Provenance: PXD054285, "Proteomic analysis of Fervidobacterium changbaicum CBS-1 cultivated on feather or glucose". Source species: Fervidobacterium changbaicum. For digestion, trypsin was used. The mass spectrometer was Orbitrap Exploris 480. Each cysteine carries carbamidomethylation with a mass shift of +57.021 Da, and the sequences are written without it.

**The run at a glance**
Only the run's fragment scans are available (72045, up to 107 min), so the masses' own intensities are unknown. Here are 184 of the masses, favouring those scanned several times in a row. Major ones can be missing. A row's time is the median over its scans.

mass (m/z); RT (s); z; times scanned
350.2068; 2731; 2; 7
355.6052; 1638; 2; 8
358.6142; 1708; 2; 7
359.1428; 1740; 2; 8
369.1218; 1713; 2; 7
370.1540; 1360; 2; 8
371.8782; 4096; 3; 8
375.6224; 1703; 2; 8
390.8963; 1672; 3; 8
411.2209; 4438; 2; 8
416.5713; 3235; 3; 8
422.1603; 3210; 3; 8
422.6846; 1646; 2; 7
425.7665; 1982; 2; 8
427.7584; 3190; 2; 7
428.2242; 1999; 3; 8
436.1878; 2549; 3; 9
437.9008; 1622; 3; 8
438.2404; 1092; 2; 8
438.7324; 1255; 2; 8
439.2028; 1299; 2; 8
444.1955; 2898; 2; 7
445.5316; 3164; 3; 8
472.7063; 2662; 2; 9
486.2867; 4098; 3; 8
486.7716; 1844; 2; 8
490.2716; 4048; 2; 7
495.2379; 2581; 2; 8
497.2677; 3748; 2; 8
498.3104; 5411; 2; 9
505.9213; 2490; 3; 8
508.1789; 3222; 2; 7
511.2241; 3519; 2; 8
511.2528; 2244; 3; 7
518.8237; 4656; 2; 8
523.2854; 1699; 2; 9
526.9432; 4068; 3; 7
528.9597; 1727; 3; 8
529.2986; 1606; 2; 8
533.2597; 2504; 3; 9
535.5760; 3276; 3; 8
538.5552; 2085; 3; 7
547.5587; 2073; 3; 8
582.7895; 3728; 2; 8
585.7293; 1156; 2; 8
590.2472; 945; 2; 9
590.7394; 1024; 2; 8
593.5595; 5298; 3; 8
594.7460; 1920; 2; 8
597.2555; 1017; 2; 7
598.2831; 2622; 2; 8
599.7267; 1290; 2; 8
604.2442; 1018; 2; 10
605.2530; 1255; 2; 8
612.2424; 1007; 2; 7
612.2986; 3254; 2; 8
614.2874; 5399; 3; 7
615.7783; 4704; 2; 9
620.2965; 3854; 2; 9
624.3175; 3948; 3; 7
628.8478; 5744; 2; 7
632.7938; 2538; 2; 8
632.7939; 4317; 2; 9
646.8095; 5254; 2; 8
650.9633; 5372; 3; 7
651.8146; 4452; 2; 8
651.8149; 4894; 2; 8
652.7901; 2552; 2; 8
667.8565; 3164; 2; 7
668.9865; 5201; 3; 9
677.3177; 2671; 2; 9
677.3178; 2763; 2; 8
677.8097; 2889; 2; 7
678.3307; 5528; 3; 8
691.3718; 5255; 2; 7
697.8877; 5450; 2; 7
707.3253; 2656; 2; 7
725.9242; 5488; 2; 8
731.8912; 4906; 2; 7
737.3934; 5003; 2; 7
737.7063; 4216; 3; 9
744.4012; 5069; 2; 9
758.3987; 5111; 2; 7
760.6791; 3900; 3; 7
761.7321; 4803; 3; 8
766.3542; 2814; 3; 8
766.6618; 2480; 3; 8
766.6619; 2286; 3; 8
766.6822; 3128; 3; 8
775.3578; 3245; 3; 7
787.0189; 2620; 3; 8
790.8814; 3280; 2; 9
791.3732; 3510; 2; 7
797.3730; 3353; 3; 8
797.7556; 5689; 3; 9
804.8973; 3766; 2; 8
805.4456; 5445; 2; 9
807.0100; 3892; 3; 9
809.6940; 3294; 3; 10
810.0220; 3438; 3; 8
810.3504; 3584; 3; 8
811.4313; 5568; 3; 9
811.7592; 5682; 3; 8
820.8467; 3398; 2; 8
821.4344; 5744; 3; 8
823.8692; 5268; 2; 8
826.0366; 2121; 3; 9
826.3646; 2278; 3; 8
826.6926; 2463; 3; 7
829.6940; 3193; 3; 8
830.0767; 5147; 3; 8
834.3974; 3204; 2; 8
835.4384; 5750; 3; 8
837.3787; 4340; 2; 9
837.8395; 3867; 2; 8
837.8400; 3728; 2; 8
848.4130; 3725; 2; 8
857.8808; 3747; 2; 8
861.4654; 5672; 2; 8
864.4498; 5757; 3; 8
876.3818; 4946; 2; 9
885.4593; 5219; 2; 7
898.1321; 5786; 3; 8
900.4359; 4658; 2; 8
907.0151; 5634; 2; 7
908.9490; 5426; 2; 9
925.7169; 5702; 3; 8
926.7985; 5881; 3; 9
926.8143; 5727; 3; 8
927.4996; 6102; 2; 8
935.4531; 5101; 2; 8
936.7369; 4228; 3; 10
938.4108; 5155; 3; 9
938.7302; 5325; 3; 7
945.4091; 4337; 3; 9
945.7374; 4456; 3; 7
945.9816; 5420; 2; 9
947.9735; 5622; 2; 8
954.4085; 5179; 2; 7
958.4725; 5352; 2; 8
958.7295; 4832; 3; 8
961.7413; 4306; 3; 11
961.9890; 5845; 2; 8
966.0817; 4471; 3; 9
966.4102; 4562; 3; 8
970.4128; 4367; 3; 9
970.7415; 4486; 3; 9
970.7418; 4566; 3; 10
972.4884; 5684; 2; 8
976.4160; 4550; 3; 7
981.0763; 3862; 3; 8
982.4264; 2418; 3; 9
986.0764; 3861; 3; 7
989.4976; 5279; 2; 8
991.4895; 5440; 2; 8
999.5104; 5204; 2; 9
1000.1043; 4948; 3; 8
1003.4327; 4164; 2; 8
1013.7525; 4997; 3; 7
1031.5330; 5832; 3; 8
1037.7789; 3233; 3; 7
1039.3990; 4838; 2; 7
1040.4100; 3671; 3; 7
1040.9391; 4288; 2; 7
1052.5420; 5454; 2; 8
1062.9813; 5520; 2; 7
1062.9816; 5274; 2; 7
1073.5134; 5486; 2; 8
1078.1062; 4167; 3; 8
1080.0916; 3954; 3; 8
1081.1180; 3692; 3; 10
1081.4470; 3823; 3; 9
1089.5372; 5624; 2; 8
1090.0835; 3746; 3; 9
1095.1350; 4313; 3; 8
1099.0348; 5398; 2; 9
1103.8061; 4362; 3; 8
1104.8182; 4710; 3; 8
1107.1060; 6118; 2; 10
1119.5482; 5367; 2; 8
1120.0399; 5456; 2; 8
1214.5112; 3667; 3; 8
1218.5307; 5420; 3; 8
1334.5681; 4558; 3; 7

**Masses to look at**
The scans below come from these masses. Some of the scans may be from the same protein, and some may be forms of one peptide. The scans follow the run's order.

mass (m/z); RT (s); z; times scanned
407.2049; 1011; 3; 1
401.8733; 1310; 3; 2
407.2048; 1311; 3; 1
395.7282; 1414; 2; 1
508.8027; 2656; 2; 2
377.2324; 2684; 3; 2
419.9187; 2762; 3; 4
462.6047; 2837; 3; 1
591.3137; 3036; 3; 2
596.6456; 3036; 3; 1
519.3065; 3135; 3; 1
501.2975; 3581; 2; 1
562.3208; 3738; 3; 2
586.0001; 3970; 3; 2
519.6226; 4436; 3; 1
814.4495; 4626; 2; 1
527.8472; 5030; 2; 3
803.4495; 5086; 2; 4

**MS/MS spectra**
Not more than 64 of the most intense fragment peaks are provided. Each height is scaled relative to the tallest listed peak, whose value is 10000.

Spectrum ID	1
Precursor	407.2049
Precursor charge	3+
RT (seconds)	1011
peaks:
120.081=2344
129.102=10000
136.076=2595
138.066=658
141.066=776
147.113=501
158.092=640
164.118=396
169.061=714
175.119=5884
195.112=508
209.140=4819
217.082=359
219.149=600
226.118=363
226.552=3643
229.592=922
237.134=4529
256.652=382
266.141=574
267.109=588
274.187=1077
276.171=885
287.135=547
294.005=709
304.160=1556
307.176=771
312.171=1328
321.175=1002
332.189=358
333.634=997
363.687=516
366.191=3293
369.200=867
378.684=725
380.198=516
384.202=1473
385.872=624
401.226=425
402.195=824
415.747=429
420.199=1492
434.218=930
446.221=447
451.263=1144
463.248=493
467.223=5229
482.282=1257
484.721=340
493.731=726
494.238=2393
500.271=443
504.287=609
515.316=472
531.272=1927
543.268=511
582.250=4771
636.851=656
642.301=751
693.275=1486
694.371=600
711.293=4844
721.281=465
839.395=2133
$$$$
Possible peptides: {"HELNPM(ox)LGHR": 0.70}
Source protein: Pyruvate, phosphate dikinase (CBS1_01605, A0ABX5QQD2), if the peptide is right
Identified fragments:
175.119	y1
369.200	y3
482.282	y4
363.687	y6 2+
267.109	b2
380.198	b3
494.238	b4
158.092	y1-NH3
385.872	parent-CH4SO 3+

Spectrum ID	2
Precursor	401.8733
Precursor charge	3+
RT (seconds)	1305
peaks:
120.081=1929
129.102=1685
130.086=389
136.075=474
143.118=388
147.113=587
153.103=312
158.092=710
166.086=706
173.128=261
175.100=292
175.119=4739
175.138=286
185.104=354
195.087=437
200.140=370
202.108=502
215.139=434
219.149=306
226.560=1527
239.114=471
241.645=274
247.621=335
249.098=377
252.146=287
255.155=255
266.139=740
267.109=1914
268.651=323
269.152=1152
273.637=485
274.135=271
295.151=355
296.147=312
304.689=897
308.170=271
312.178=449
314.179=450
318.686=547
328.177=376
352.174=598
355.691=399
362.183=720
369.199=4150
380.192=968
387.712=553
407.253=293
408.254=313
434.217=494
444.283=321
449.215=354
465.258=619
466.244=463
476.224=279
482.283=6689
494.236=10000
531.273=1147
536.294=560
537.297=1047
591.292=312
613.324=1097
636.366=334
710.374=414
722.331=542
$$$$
Possible peptides: {"HELNPMLGHR": 0.99}
Source protein: Pyruvate, phosphate dikinase (CBS1_01605, A0ABX5QQD2)
Identified fragments:
175.119	y1
312.178	y2
369.199	y3
185.104	y3 2+
482.283	y4
241.645	y4 2+
613.324	y5
710.374	y6
355.691	y6 2+
267.109	b2
380.192	b3
494.236	b4
247.621	b4 2+
591.292	b5
296.147	b5 2+
722.331	b6
158.092	y1-NH3
295.151	y2-NH3
352.174	y3-NH3
465.258	y4-NH3
249.098	b2-H2O
362.183	b3-H2O
476.224	b4-H2O
239.114	a2
466.244	a4
195.087	internal-GH
308.170	internal-LGH

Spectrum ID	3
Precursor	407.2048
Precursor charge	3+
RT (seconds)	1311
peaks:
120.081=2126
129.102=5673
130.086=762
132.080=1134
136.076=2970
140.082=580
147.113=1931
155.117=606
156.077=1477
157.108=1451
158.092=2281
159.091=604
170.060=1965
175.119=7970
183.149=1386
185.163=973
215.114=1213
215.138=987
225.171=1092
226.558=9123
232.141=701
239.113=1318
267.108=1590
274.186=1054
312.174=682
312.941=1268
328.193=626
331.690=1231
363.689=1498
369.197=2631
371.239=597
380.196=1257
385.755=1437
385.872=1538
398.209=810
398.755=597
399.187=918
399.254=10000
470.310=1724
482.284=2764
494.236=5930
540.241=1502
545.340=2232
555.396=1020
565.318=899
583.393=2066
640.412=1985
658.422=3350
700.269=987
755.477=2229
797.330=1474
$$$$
Against scan 2, the neutral mass is about 15.99 Da heavier. The peaks in common include scan 2's b2, b3, b4, y1, y2, y3 and y4. Moved by the same mass, divided by the ion's charge: that scan's y6 2+ to 363.689.
Possible peptides: {"HELNPM(ox)LGHR": 0.99}
Source protein: Pyruvate, phosphate dikinase (CBS1_01605, A0ABX5QQD2)
Identified fragments:
175.119	y1
312.174	y2
369.197	y3
482.284	y4
363.689	y6 2+
267.108	b2
380.196	b3
494.236	b4
157.108	y1-H2O
158.092	y1-NH3
565.318	y5-CH4SO
331.690	y6-CH4SO 2+
239.113	a2
385.872	parent-CH4SO 3+

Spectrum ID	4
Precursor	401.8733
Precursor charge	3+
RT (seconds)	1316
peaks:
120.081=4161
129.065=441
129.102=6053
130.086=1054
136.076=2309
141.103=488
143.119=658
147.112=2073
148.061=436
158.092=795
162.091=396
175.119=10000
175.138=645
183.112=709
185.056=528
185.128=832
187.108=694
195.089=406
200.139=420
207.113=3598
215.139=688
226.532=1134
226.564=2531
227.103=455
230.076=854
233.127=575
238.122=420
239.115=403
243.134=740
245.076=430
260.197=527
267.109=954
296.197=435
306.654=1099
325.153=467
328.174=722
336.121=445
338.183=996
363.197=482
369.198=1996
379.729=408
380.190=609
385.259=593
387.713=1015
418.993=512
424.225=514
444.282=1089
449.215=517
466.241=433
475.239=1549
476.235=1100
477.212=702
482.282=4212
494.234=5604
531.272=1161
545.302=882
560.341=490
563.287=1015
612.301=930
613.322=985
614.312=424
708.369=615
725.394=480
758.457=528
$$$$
The same precursor as scan 2 and at about the same time. Recurring here: scan 2's b2, b3, b4, y1, y3, y4 and y5.
Possible peptides: {"HELNPMLGHR": 0.99}
Source protein: Pyruvate, phosphate dikinase (CBS1_01605, A0ABX5QQD2)
Identified fragments:
175.119	y1
369.198	y3
482.282	y4
613.322	y5
267.109	b2
380.190	b3
494.234	b4
158.092	y1-NH3
477.212	b4-NH3
239.115	a2
466.241	a4

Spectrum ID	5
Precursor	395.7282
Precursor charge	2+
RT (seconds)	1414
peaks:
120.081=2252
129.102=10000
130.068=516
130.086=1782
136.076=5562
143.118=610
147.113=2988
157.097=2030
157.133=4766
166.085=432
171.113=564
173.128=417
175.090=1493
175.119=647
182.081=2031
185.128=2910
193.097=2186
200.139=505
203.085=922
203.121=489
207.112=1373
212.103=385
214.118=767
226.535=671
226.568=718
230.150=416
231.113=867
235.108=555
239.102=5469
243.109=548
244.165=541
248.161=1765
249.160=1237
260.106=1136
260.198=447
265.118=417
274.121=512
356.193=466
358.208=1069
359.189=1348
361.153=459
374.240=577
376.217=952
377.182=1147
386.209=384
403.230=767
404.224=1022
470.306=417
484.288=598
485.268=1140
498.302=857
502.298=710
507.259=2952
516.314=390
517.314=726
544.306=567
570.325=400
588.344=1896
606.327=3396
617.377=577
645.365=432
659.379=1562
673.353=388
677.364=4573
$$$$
Possible peptides: {"IAVMQTK": 0.99}
Source protein: Pyruvate, phosphate dikinase (CBS1_01605, A0ABX5QQD2)
Identified fragments:
147.113	y1
248.161	y2
376.217	y3
507.259	y4
606.327	y5
677.364	y6
185.128	b2
129.102	y1-H2O
130.086	y1-NH3
230.150	y2-H2O
358.208	y3-H2O
359.189	y3-NH3
157.133	a2
361.153	internal-MQT

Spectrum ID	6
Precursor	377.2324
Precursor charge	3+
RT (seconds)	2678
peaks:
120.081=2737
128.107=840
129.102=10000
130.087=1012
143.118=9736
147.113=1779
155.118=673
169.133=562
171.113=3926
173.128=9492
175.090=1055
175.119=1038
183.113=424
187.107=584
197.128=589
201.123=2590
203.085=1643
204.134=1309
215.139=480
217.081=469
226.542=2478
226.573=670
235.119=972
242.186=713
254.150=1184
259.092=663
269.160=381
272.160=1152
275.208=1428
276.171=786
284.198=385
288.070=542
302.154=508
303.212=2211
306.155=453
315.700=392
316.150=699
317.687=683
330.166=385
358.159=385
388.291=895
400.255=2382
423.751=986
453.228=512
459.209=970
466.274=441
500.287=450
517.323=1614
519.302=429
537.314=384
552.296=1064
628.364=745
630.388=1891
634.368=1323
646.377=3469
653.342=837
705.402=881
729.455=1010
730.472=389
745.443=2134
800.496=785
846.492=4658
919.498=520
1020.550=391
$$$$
Possible peptides: {"IGITVEELKK": 0.99}
Source protein: Pyruvate, phosphate dikinase (CBS1_01605, A0ABX5QQD2)
Identified fragments:
147.113	y1
275.208	y2
388.291	y3
646.377	y5
745.443	y6
846.492	y7
423.751	y7 2+
171.113	b2
284.198	b3
129.102	y1-H2O
130.087	y1-NH3
628.364	y5-H2O
500.287	y9-NH3 2+
143.118	a2
254.150	internal-GIT-H2O
272.160	internal-GIT
330.166	internal-TVE
358.159	internal-VEE
459.209	internal-TVEE

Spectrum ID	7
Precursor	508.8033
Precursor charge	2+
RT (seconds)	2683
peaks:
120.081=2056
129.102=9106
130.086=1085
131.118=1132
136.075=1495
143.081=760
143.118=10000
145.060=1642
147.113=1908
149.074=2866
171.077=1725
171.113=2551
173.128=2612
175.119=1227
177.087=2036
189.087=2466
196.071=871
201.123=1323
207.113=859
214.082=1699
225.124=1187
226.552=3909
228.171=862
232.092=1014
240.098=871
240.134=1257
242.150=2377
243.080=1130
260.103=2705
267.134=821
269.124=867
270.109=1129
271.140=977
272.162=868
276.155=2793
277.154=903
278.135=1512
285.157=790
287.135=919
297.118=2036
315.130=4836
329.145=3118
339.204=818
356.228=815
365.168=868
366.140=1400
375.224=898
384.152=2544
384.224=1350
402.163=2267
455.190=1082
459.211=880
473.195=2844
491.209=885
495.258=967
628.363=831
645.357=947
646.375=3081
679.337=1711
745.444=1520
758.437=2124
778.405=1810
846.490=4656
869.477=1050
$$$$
Relative to scan 6, this peptide measures about 113.08 Da lighter. The peaks in common include that scan's y1, y5, y6 and y7. Moved by the same mass: scan 6's b3 to 171.113 (b2 here).
Possible peptides: {"GITVEELKK": 0.98}
Source protein: Pyruvate, phosphate dikinase (CBS1_01605, A0ABX5QQD2)
Identified fragments:
147.113	y1
646.375	y5
745.444	y6
846.490	y7
171.113	b2
272.162	b3
129.102	y1-H2O
130.086	y1-NH3
628.363	y5-H2O
143.118	a2
459.211	internal-TVEE

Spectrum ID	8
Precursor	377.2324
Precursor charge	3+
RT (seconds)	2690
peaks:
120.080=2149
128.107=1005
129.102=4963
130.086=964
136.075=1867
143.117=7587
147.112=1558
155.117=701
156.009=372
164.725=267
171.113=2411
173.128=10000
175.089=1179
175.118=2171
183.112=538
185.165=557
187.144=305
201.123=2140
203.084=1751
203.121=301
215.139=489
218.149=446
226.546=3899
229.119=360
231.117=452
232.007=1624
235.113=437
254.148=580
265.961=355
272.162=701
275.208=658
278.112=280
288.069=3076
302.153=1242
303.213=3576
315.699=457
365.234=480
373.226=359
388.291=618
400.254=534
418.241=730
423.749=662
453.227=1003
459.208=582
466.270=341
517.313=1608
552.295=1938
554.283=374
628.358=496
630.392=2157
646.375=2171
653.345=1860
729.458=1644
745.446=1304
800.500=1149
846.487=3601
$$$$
The same precursor as scan 6 and at about the same time. Recurring here: that scan's b2, y1, y2, y3, y5, y6, y7 and y7 2+.
Possible peptides: {"IGITVEELKK": 0.99}
Source protein: Pyruvate, phosphate dikinase (CBS1_01605, A0ABX5QQD2)
Identified fragments:
147.112	y1
275.208	y2
388.291	y3
646.375	y5
745.446	y6
373.226	y6 2+
846.487	y7
423.749	y7 2+
171.113	b2
129.102	y1-H2O
130.086	y1-NH3
628.358	y5-H2O
143.117	a2
254.148	internal-GIT-H2O
272.162	internal-GIT
459.208	internal-TVEE

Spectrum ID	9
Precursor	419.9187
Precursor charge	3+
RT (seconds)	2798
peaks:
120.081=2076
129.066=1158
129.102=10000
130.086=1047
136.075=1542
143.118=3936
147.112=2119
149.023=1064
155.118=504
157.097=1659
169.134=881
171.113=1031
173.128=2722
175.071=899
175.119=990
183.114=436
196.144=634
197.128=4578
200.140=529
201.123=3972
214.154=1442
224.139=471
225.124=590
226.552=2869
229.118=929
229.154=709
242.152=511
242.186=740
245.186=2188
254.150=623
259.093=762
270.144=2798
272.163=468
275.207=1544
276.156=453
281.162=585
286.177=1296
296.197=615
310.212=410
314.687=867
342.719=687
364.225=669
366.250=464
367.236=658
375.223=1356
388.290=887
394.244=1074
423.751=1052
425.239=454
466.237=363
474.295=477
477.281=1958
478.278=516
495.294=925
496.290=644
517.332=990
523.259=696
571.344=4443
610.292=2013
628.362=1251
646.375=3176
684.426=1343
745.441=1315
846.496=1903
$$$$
Against scan 6, the neutral mass is about 128.06 Da heavier. The peaks in common include that scan's y1, y2, y3, y5, y6, y7 and y7 2+.
Possible peptides: {"QIGITVEELKK": 0.99}
Source protein: Pyruvate, phosphate dikinase (CBS1_01605, A0ABX5QQD2)
Identified fragments:
147.112	y1
275.207	y2
388.290	y3
517.332	y4
646.375	y5
745.441	y6
846.496	y7
423.751	y7 2+
242.152	b2
129.102	y1-H2O
130.086	y1-NH3
628.362	y5-H2O
314.687	y5-H2O 2+
364.225	y6-H2O 2+
224.139	b2-H2O
225.124	b2-NH3
281.162	b3-H2O
394.244	b4-H2O
495.294	b5-H2O
214.154	a2

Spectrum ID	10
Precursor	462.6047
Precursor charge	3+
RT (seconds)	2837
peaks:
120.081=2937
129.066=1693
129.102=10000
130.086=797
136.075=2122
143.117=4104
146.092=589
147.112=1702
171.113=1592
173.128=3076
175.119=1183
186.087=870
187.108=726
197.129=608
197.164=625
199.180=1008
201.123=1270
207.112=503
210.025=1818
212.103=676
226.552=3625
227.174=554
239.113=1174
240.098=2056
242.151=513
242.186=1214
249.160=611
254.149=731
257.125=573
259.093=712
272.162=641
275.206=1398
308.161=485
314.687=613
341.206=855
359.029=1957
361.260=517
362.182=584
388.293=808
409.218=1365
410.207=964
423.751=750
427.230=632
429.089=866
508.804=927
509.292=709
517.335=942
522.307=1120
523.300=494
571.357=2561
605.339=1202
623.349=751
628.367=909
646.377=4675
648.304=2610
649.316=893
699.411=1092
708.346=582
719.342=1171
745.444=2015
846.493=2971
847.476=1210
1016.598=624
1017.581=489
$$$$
Relative to scan 9, this peptide measures about 128.06 Da heavier. Recurring here: scan 9's y1, y2, y3, y4, y5, y6, y7 and y7 2+.
Possible peptides: {"QQIGITVEELKK": 0.99}
Source protein: Pyruvate, phosphate dikinase (CBS1_01605, A0ABX5QQD2)
Identified fragments:
147.112	y1
275.206	y2
388.293	y3
517.335	y4
646.377	y5
745.444	y6
846.493	y7
423.751	y7 2+
1016.598	y9
508.804	y9 2+
257.125	b2
427.230	b4
129.102	y1-H2O
130.086	y1-NH3
628.367	y5-H2O
314.687	y5-H2O 2+
239.113	b2-H2O
240.098	b2-NH3
409.218	b4-H2O
410.207	b4-NH3
522.307	b5-H2O
623.349	b6-H2O
254.149	internal-GIT-H2O
272.162	internal-GIT

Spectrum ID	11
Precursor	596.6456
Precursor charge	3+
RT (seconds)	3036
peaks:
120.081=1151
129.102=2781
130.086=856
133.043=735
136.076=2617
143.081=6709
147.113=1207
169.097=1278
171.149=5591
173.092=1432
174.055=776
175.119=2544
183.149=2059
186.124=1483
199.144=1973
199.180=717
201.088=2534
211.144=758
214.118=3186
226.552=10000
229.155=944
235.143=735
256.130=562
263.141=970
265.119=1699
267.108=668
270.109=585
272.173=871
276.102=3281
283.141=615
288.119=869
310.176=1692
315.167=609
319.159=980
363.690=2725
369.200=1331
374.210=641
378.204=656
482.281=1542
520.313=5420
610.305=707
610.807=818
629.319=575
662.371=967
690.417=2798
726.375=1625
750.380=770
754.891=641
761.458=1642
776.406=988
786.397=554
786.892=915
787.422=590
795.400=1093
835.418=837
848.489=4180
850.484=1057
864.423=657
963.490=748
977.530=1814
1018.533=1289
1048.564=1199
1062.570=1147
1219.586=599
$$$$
Compared with scan 3, the neutral mass is about 568.32 Da heavier. Recurring here: that scan's y1, y3, y4 and y6 2+. Moved by the same mass: that scan's b2 to 835.418 (b7 here), b4 to 1062.570 (b9 here).
Possible peptides: {"VVEQLHELNPM(ox)LGHR": 0.99}
Source protein: Pyruvate, phosphate dikinase (CBS1_01605, A0ABX5QQD2)
Identified fragments:
175.119	y1
369.200	y3
482.281	y4
629.319	y5
315.167	y5 2+
726.375	y6
363.690	y6 2+
1219.586	y10
610.305	y10 2+
795.400	y13 2+
199.144	b2
835.418	b7
1062.570	b9
662.371	y6-CH4SO
786.397	y13-H2O 2+
786.892	y13-NH3 2+
310.176	b3-H2O
171.149	a2
610.807	y10 2+ isotope
Likely co-fragmented peptide: AAAESAGLPLYK (2+, m/z 595.82): b2 143.081, y1 147.113, b3 214.118, y4 520.313, y6 690.417, y7 761.458, y8 848.489, y9 977.530, y10 1048.564

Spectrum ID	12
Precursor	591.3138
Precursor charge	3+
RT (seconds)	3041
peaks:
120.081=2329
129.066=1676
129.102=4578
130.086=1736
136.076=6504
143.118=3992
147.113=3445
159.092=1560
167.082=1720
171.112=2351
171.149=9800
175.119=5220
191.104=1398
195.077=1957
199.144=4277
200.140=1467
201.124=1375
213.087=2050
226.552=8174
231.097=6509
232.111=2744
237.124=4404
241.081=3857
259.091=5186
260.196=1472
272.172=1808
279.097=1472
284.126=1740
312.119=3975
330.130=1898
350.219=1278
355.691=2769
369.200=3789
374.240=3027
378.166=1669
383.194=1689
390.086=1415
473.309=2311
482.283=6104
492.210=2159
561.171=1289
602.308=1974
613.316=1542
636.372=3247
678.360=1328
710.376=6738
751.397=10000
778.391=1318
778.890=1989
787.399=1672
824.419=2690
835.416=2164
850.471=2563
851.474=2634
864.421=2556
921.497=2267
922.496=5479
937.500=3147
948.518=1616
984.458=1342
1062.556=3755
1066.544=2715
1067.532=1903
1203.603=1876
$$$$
Compared with scan 11, this peptide measures about 16.00 Da lighter. The peaks in common include scan 11's b2, b9, y1, y3 and y4. Shifted by that mass, divided by the ion's charge: scan 11's y5 to 613.316, y6 to 710.376, y6 2+ to 355.691, y10 to 1203.603, y10 2+ to 602.308.
Possible peptides: {"VVEQLHELNPMLGHR": 0.99}
Source protein: Pyruvate, phosphate dikinase (CBS1_01605, A0ABX5QQD2)
Identified fragments:
175.119	y1
369.200	y3
482.283	y4
613.316	y5
710.376	y6
355.691	y6 2+
824.419	y7
937.500	y8
1066.544	y9
1203.603	y10
602.308	y10 2+
787.399	y13 2+
199.144	b2
948.518	b8
1062.556	b9
778.391	y13-H2O 2+
778.890	y13-NH3 2+
171.149	a2
Likely co-fragmented peptide: EEAVDYVNIK (2+, m/z 590.30): y1 147.113, b2 259.091, y2 260.196, b3 330.130, y3 374.240, y4 473.309, y5 636.372, y6 751.397, y7 850.471

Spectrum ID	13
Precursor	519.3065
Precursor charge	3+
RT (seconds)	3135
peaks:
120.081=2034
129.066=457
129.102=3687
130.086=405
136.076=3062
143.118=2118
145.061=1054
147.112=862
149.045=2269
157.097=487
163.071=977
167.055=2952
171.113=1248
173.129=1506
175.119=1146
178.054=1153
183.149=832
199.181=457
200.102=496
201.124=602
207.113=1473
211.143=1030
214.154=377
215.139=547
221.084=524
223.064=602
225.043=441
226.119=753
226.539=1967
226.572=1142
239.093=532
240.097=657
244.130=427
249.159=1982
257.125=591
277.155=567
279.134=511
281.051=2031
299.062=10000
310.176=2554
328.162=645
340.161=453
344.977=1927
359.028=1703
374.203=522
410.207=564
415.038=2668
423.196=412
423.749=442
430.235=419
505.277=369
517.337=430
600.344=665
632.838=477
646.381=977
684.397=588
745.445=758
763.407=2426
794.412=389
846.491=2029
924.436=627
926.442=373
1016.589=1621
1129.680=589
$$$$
Compared with scan 10, the neutral mass is about 170.11 Da heavier. The peaks in common include scan 10's y1, y4, y5, y6, y7, y7 2+ and y9.
Possible peptides: {"VAQQIGITVEELKK": 0.99}
Source protein: Pyruvate, phosphate dikinase (CBS1_01605, A0ABX5QQD2)
Identified fragments:
147.112	y1
517.337	y4
646.381	y5
745.445	y6
846.491	y7
423.749	y7 2+
1016.589	y9
1129.680	y10
171.113	b2
129.102	y1-H2O
130.086	y1-NH3
684.397	y12-H2O 2+
143.118	a2

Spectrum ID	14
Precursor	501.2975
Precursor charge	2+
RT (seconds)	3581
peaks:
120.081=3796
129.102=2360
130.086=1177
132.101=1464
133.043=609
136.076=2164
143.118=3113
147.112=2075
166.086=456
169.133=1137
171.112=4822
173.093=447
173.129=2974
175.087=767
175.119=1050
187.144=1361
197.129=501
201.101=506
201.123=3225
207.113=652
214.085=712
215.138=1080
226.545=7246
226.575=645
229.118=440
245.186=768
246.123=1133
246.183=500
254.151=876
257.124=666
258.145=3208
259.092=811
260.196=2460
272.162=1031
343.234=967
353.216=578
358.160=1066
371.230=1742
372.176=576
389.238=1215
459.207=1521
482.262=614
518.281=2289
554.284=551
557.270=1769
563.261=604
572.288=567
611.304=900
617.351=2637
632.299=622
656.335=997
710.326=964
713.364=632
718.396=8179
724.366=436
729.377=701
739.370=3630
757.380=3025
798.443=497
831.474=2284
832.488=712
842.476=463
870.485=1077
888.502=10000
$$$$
Compared with scan 6, the neutral mass is about 128.09 Da lighter. The peaks in common include that scan's b2 and y1. Moved by the same mass: scan 6's y3 to 260.196 (y2 here), y5 to 518.281 (y4 here), y6 to 617.351 (y5 here), y7 to 718.396 (y6 here).
Possible peptides: {"IGITVEELK": 0.99}
Source protein: Pyruvate, phosphate dikinase (CBS1_01605, A0ABX5QQD2)
Identified fragments:
147.112	y1
260.196	y2
389.238	y3
518.281	y4
617.351	y5
718.396	y6
831.474	y7
888.502	y8
171.112	b2
129.102	y1-H2O
130.086	y1-NH3
371.230	y3-H2O
870.485	y8-H2O
143.118	a2
254.151	internal-GIT-H2O
272.162	internal-GIT
358.160	internal-VEE
372.176	internal-EEL
459.207	internal-TVEE

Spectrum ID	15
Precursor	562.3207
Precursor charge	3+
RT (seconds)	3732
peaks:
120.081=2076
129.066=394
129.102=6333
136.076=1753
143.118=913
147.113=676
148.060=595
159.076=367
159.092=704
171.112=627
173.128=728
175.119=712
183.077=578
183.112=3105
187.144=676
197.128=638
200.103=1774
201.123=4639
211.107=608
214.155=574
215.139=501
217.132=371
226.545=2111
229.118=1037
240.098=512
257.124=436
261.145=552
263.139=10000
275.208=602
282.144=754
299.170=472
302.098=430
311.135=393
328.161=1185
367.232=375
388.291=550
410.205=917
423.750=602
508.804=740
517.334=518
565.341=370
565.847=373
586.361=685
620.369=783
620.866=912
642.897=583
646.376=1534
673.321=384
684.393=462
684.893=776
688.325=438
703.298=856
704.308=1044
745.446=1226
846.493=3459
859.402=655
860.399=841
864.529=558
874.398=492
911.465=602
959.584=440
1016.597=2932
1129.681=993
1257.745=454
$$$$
Compared with scan 13, this peptide measures about 129.04 Da heavier. Recurring here: scan 13's y1, y4, y5, y6, y7, y7 2+, y9 and y10.
Possible peptides: {"EVAQQIGITVEELKK": 0.99}
Source protein: Pyruvate, phosphate dikinase (CBS1_01605, A0ABX5QQD2)
Identified fragments:
147.113	y1
275.208	y2
388.291	y3
517.334	y4
646.376	y5
745.446	y6
846.493	y7
423.750	y7 2+
959.584	y8
1016.597	y9
508.804	y9 2+
1129.681	y10
565.341	y10 2+
1257.745	y11
229.118	b2
129.102	y1-H2O
620.369	y11-H2O 2+
620.866	y11-NH3 2+
684.393	y12-H2O 2+
684.893	y12-NH3 2+
211.107	b2-H2O
282.144	b3-H2O
410.205	b4-H2O
201.123	a2
299.170	internal-VAQ
328.161	internal-AQQ
565.847	y10 2+ isotope

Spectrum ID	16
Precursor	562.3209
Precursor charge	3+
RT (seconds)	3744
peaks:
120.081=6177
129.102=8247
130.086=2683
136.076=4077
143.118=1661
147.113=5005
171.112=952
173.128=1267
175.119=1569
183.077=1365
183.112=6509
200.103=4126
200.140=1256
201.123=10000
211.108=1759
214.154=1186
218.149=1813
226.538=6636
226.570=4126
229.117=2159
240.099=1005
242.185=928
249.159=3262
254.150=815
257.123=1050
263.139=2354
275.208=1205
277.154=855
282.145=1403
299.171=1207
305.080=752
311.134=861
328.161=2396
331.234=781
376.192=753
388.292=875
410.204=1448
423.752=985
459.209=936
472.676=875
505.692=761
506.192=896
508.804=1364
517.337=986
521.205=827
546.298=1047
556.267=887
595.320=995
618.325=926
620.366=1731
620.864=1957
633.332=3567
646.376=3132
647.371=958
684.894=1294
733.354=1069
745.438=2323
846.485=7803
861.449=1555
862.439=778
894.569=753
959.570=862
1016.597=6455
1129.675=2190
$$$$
The same precursor as scan 15 and at about the same time. Recurring here: scan 15's y5, y6, y7, y7 2+, y8, y9, y9 2+ and y10.
Possible peptides: {"EVAQQIGITVEELKK": 0.99}
Source protein: Pyruvate, phosphate dikinase (CBS1_01605, A0ABX5QQD2)
Identified fragments:
147.113	y1
275.208	y2
388.292	y3
517.337	y4
646.376	y5
745.438	y6
846.485	y7
423.752	y7 2+
959.570	y8
1016.597	y9
508.804	y9 2+
1129.675	y10
229.117	b2
556.267	b5
129.102	y1-H2O
130.086	y1-NH3
620.366	y11-H2O 2+
620.864	y11-NH3 2+
684.894	y12-NH3 2+
211.108	b2-H2O
282.145	b3-H2O
410.204	b4-H2O
201.123	a2
143.118	internal-VA-CO
171.112	internal-VA
200.103	internal-AQ
242.185	internal-LK
257.123	internal-QQ
299.171	internal-VAQ
328.161	internal-AQQ
459.209	internal-TVEE

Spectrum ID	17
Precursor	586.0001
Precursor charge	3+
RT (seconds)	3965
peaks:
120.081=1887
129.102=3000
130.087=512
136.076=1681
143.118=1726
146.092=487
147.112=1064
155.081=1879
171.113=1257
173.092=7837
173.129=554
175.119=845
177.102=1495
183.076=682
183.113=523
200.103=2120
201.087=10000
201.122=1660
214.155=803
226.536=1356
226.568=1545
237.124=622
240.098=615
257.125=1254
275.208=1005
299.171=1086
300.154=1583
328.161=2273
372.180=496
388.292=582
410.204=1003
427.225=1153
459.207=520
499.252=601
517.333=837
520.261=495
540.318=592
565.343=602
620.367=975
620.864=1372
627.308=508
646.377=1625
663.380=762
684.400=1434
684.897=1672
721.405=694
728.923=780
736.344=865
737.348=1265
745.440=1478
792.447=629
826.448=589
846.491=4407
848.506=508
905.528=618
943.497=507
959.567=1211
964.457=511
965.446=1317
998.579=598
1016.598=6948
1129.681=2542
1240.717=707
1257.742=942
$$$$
Relative to scan 16, the neutral mass is about 71.04 Da heavier. Recurring here: that scan's y3, y4, y5, y6, y7, y8, y9 and y10. Shifted by that mass: scan 16's b2 to 300.154 (b3 here), b5 to 627.308 (b6 here).
Possible peptides: {"AEVAQQIGITVEELKK": 0.99}
Source protein: Pyruvate, phosphate dikinase (CBS1_01605, A0ABX5QQD2)
Identified fragments:
147.112	y1
275.208	y2
388.292	y3
517.333	y4
646.377	y5
745.440	y6
846.491	y7
959.567	y8
1016.598	y9
1129.681	y10
565.343	y10 2+
1257.742	y11
728.923	y13 2+
201.087	b2
300.154	b3
499.252	b5
627.308	b6
129.102	y1-H2O
130.087	y1-NH3
998.579	y9-H2O
1240.717	y11-NH3
620.367	y11-H2O 2+
620.864	y11-NH3 2+
684.400	y12-H2O 2+
684.897	y12-NH3 2+
183.076	b2-H2O
173.092	a2
143.118	internal-VA-CO
171.113	internal-VA
173.129	internal-TV-CO
183.113	internal-TV-H2O
200.103	internal-AQ
201.122	internal-TV
257.125	internal-QQ
299.171	internal-VAQ
328.161	internal-AQQ
459.207	internal-TVEE

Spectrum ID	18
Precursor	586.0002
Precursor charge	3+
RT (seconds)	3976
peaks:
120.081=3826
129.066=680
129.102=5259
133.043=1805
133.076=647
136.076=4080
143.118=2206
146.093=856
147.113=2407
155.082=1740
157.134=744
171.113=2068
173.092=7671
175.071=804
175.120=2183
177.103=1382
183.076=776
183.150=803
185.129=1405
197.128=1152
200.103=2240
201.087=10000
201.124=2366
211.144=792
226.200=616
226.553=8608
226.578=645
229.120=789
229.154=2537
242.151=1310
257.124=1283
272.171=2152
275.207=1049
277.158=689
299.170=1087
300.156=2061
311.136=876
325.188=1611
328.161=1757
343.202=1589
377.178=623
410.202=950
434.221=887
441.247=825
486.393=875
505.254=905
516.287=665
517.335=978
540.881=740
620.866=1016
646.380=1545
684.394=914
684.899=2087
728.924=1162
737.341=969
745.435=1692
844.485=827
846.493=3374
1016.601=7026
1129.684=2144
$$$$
The same precursor as scan 17 and at about the same time. The peaks in common include scan 17's y1, y2, y4, y5, y7, y9, y10 and y13 2+.
Possible peptides: {"AEVAQQIGITVEELKK": 0.99}
Source protein: Pyruvate, phosphate dikinase (CBS1_01605, A0ABX5QQD2)
Identified fragments:
147.113	y1
275.207	y2
517.335	y4
646.380	y5
846.493	y7
1016.601	y9
1129.684	y10
728.924	y13 2+
201.087	b2
300.156	b3
129.102	y1-H2O
620.866	y11-NH3 2+
684.394	y12-H2O 2+
183.076	b2-H2O
173.092	a2
299.170	internal-VAQ
328.161	internal-AQQ
441.247	internal-AQQI

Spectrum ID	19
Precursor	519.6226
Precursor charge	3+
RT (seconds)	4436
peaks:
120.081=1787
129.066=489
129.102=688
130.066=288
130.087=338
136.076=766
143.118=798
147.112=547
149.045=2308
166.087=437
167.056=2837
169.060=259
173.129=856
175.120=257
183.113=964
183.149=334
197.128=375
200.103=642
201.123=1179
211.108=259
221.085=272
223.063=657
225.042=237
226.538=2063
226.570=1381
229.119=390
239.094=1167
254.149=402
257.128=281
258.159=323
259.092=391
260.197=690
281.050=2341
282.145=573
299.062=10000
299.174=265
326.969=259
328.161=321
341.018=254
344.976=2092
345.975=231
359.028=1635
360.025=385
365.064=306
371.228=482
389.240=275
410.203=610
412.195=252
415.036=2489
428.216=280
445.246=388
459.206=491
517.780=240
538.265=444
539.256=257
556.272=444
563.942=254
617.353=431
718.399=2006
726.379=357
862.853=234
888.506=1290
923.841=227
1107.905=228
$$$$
Against scan 15, this peptide measures about 128.09 Da lighter. Recurring here: scan 15's b2 and y1. Shifted by that mass: that scan's y3 to 260.197 (y2 here), y4 to 389.240 (y3 here), y6 to 617.353 (y5 here), y7 to 718.399 (y6 here), y9 to 888.506 (y8 here).
Possible peptides: {"EVAQQIGITVEELK": 0.99}
Source protein: Pyruvate, phosphate dikinase (CBS1_01605, A0ABX5QQD2)
Identified fragments:
147.112	y1
260.197	y2
389.240	y3
617.353	y5
718.399	y6
888.506	y8
229.119	b2
428.216	b4
556.272	b5
726.379	b7
129.102	y1-H2O
130.087	y1-NH3
371.228	y3-H2O
211.108	b2-H2O
282.145	b3-H2O
410.203	b4-H2O
538.265	b5-H2O
201.123	a2

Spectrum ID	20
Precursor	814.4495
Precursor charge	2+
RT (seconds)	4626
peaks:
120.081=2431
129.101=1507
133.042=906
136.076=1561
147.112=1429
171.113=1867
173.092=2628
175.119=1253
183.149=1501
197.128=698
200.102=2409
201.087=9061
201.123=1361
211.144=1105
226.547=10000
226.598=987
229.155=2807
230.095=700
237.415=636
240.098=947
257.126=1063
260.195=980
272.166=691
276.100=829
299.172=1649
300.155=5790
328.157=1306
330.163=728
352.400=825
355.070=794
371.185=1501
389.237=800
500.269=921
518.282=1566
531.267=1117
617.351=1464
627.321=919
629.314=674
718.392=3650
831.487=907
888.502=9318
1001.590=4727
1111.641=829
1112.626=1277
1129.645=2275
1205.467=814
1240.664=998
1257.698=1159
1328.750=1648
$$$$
Compared with scan 19, this peptide measures about 71.04 Da heavier. The peaks in common include scan 19's y1, y2, y3, y5, y6 and y8. Moved by the same mass: that scan's b2 to 300.155 (b3 here), b5 to 627.321 (b6 here).
Possible peptides: {"AEVAQQIGITVEELK": 0.99}
Source protein: Pyruvate, phosphate dikinase (CBS1_01605, A0ABX5QQD2)
Identified fragments:
147.112	y1
260.195	y2
389.237	y3
518.282	y4
617.351	y5
718.392	y6
831.487	y7
888.502	y8
1001.590	y9
1129.645	y10
1257.698	y11
1328.750	y12
201.087	b2
300.155	b3
371.185	b4
627.321	b6
129.101	y1-H2O
500.269	y4-H2O
1111.641	y10-H2O
1112.626	y10-NH3
1240.664	y11-NH3
173.092	a2
171.113	internal-VA
200.102	internal-AQ
201.123	internal-TV
257.126	internal-QQ
299.172	internal-VAQ
330.163	internal-TVE

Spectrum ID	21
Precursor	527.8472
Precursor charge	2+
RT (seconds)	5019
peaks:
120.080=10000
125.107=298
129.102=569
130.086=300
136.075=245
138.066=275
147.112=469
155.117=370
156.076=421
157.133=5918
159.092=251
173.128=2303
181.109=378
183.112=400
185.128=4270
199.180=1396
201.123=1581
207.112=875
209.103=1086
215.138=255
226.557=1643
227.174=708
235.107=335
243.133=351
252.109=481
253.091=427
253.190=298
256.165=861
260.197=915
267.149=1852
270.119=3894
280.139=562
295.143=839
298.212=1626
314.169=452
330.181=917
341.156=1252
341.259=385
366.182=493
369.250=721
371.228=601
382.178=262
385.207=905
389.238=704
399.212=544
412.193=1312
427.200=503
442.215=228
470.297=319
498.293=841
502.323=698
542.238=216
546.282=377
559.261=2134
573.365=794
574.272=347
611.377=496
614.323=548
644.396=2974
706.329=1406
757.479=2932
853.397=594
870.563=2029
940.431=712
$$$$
Possible peptides: {"AIILAAIELK": 0.99}
Source protein: Pyruvate, phosphate dikinase (CBS1_01605, A0ABX5QQD2)
Identified fragments:
147.112	y1
260.197	y2
389.238	y3
502.323	y4
573.365	y5
644.396	y6
757.479	y7
870.563	y8
185.128	b2
298.212	b3
129.102	y1-H2O
130.086	y1-NH3
371.228	y3-H2O
157.133	a2
256.165	internal-LAA
314.169	internal-AIE
369.250	internal-ILAA
385.207	internal-AAIE

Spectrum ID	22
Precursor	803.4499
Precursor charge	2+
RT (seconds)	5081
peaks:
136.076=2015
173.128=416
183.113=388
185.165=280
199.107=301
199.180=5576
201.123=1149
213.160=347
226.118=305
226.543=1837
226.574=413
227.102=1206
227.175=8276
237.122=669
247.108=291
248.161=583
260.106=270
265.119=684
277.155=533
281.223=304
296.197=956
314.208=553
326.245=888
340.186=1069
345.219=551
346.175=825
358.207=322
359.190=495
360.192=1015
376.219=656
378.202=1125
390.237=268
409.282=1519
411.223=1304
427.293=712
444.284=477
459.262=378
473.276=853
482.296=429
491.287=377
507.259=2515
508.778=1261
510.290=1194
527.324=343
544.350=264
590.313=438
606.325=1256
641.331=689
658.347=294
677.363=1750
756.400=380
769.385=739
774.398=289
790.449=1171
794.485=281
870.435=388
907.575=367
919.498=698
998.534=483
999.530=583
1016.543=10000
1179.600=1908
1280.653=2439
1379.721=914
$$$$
Compared with scan 5, the neutral mass is about 815.44 Da heavier. Recurring here: that scan's y2, y3, y4, y5 and y6.
Possible peptides: {"LLVTYPEIAVMQTK": 0.99}
Source protein: Pyruvate, phosphate dikinase (CBS1_01605, A0ABX5QQD2)
Identified fragments:
248.161	y2
376.219	y3
507.259	y4
606.325	y5
677.363	y6
790.449	y7
919.498	y8
1016.543	y9
508.778	y9 2+
1179.600	y10
590.313	y10 2+
1280.653	y11
1379.721	y12
227.175	b2
326.245	b3
427.293	b4
358.207	y3-H2O
359.190	y3-NH3
998.534	y9-H2O
999.530	y9-NH3
409.282	b4-H2O
199.180	a2
173.128	internal-VT-CO
183.113	internal-VT-H2O
185.165	internal-LV-CO
199.107	internal-PE-CO
201.123	internal-VT
213.160	internal-LV
227.102	internal-PE
237.122	internal-TY-CO
247.108	internal-TY-H2O
260.106	internal-MQ
265.119	internal-TY
296.197	internal-LVT-H2O
314.208	internal-LVT
340.186	internal-PEI
411.223	internal-PEIA
510.290	internal-PEIAV
641.331	internal-PEIAVM
136.076	immonium Y

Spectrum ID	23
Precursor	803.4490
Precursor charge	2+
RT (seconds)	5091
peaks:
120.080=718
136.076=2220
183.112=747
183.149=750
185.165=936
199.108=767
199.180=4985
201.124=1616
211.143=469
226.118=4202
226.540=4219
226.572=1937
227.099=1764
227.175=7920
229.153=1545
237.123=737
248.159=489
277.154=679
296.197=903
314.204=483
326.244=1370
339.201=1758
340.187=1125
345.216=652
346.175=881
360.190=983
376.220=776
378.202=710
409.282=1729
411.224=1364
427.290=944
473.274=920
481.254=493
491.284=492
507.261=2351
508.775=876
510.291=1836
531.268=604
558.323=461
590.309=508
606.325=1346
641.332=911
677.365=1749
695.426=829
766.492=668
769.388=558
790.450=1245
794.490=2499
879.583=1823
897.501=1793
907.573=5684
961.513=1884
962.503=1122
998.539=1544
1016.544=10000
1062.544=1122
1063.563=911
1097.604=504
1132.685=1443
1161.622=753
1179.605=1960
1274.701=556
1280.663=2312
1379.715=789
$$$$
The same precursor as scan 22 and at about the same time. Shared peaks include that scan's y6, y7, y9, y9 2+, y10, y10 2+, y11 and y12.
Possible peptides: {"LLVTYPEIAVMQTK": 0.99}
Source protein: Pyruvate, phosphate dikinase (CBS1_01605, A0ABX5QQD2)
Identified fragments:
248.159	y2
376.220	y3
507.261	y4
606.325	y5
677.365	y6
790.450	y7
1016.544	y9
508.775	y9 2+
1179.605	y10
590.309	y10 2+
1280.663	y11
1379.715	y12
227.175	b2
326.244	b3
427.290	b4
998.539	y9-H2O
409.282	b4-H2O
199.180	a2
183.112	internal-VT-H2O
201.124	internal-VT
296.197	internal-LVT-H2O
314.204	internal-LVT
340.187	internal-PEI
411.224	internal-PEIA
510.291	internal-PEIAV
641.332	internal-PEIAVM
136.076	immonium Y
Likely co-fragmented peptide: IGTRAPVVLPQIVTPELTNM(ox)LK (3+, m/z 802.80): b8 794.490, b9 907.573, y9 1062.544, b11 1132.685, y10 1161.622, y11 1274.701

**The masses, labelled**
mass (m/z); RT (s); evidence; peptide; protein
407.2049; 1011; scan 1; HELNPM(ox)LGHR (uncertain); Pyruvate, phosphate dikinase (A0ABX5QQD2), if the peptide is right
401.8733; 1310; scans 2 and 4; HELNPMLGHR; Pyruvate, phosphate dikinase (A0ABX5QQD2)
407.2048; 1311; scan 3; HELNPM(ox)LGHR; Pyruvate, phosphate dikinase (A0ABX5QQD2)
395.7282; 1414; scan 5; IAVMQTK; Pyruvate, phosphate dikinase (A0ABX5QQD2)
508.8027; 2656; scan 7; GITVEELKK; Pyruvate, phosphate dikinase (A0ABX5QQD2)
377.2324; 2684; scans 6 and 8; IGITVEELKK; Pyruvate, phosphate dikinase (A0ABX5QQD2)
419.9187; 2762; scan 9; QIGITVEELKK; Pyruvate, phosphate dikinase (A0ABX5QQD2)
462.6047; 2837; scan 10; QQIGITVEELKK; Pyruvate, phosphate dikinase (A0ABX5QQD2)
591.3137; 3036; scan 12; VVEQLHELNPMLGHR; Pyruvate, phosphate dikinase (A0ABX5QQD2)
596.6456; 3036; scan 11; VVEQLHELNPM(ox)LGHR; Pyruvate, phosphate dikinase (A0ABX5QQD2)
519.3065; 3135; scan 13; VAQQIGITVEELKK; Pyruvate, phosphate dikinase (A0ABX5QQD2)
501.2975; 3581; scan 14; IGITVEELK; Pyruvate, phosphate dikinase (A0ABX5QQD2)
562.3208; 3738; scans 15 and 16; EVAQQIGITVEELKK; Pyruvate, phosphate dikinase (A0ABX5QQD2)
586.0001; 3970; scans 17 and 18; AEVAQQIGITVEELKK; Pyruvate, phosphate dikinase (A0ABX5QQD2)
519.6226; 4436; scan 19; EVAQQIGITVEELK; Pyruvate, phosphate dikinase (A0ABX5QQD2)
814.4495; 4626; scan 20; AEVAQQIGITVEELK; Pyruvate, phosphate dikinase (A0ABX5QQD2)
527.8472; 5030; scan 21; AIILAAIELK; Pyruvate, phosphate dikinase (A0ABX5QQD2)
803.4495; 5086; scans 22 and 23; LLVTYPEIAVMQTK; Pyruvate, phosphate dikinase (A0ABX5QQD2)

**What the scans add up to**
- Scans 2, 3, 4, 5, 6, 7, 8, 9, 10, 11, 12, 13, 14, 15, 16, 17, 18, 19, 20, 21, 22 and 23: 15 peptides of Pyruvate, phosphate dikinase (CBS1_01605, A0ABX5QQD2). These scans cover residues 641-671 and 675-698 of its 881 residues. Scan 1 may belong here too.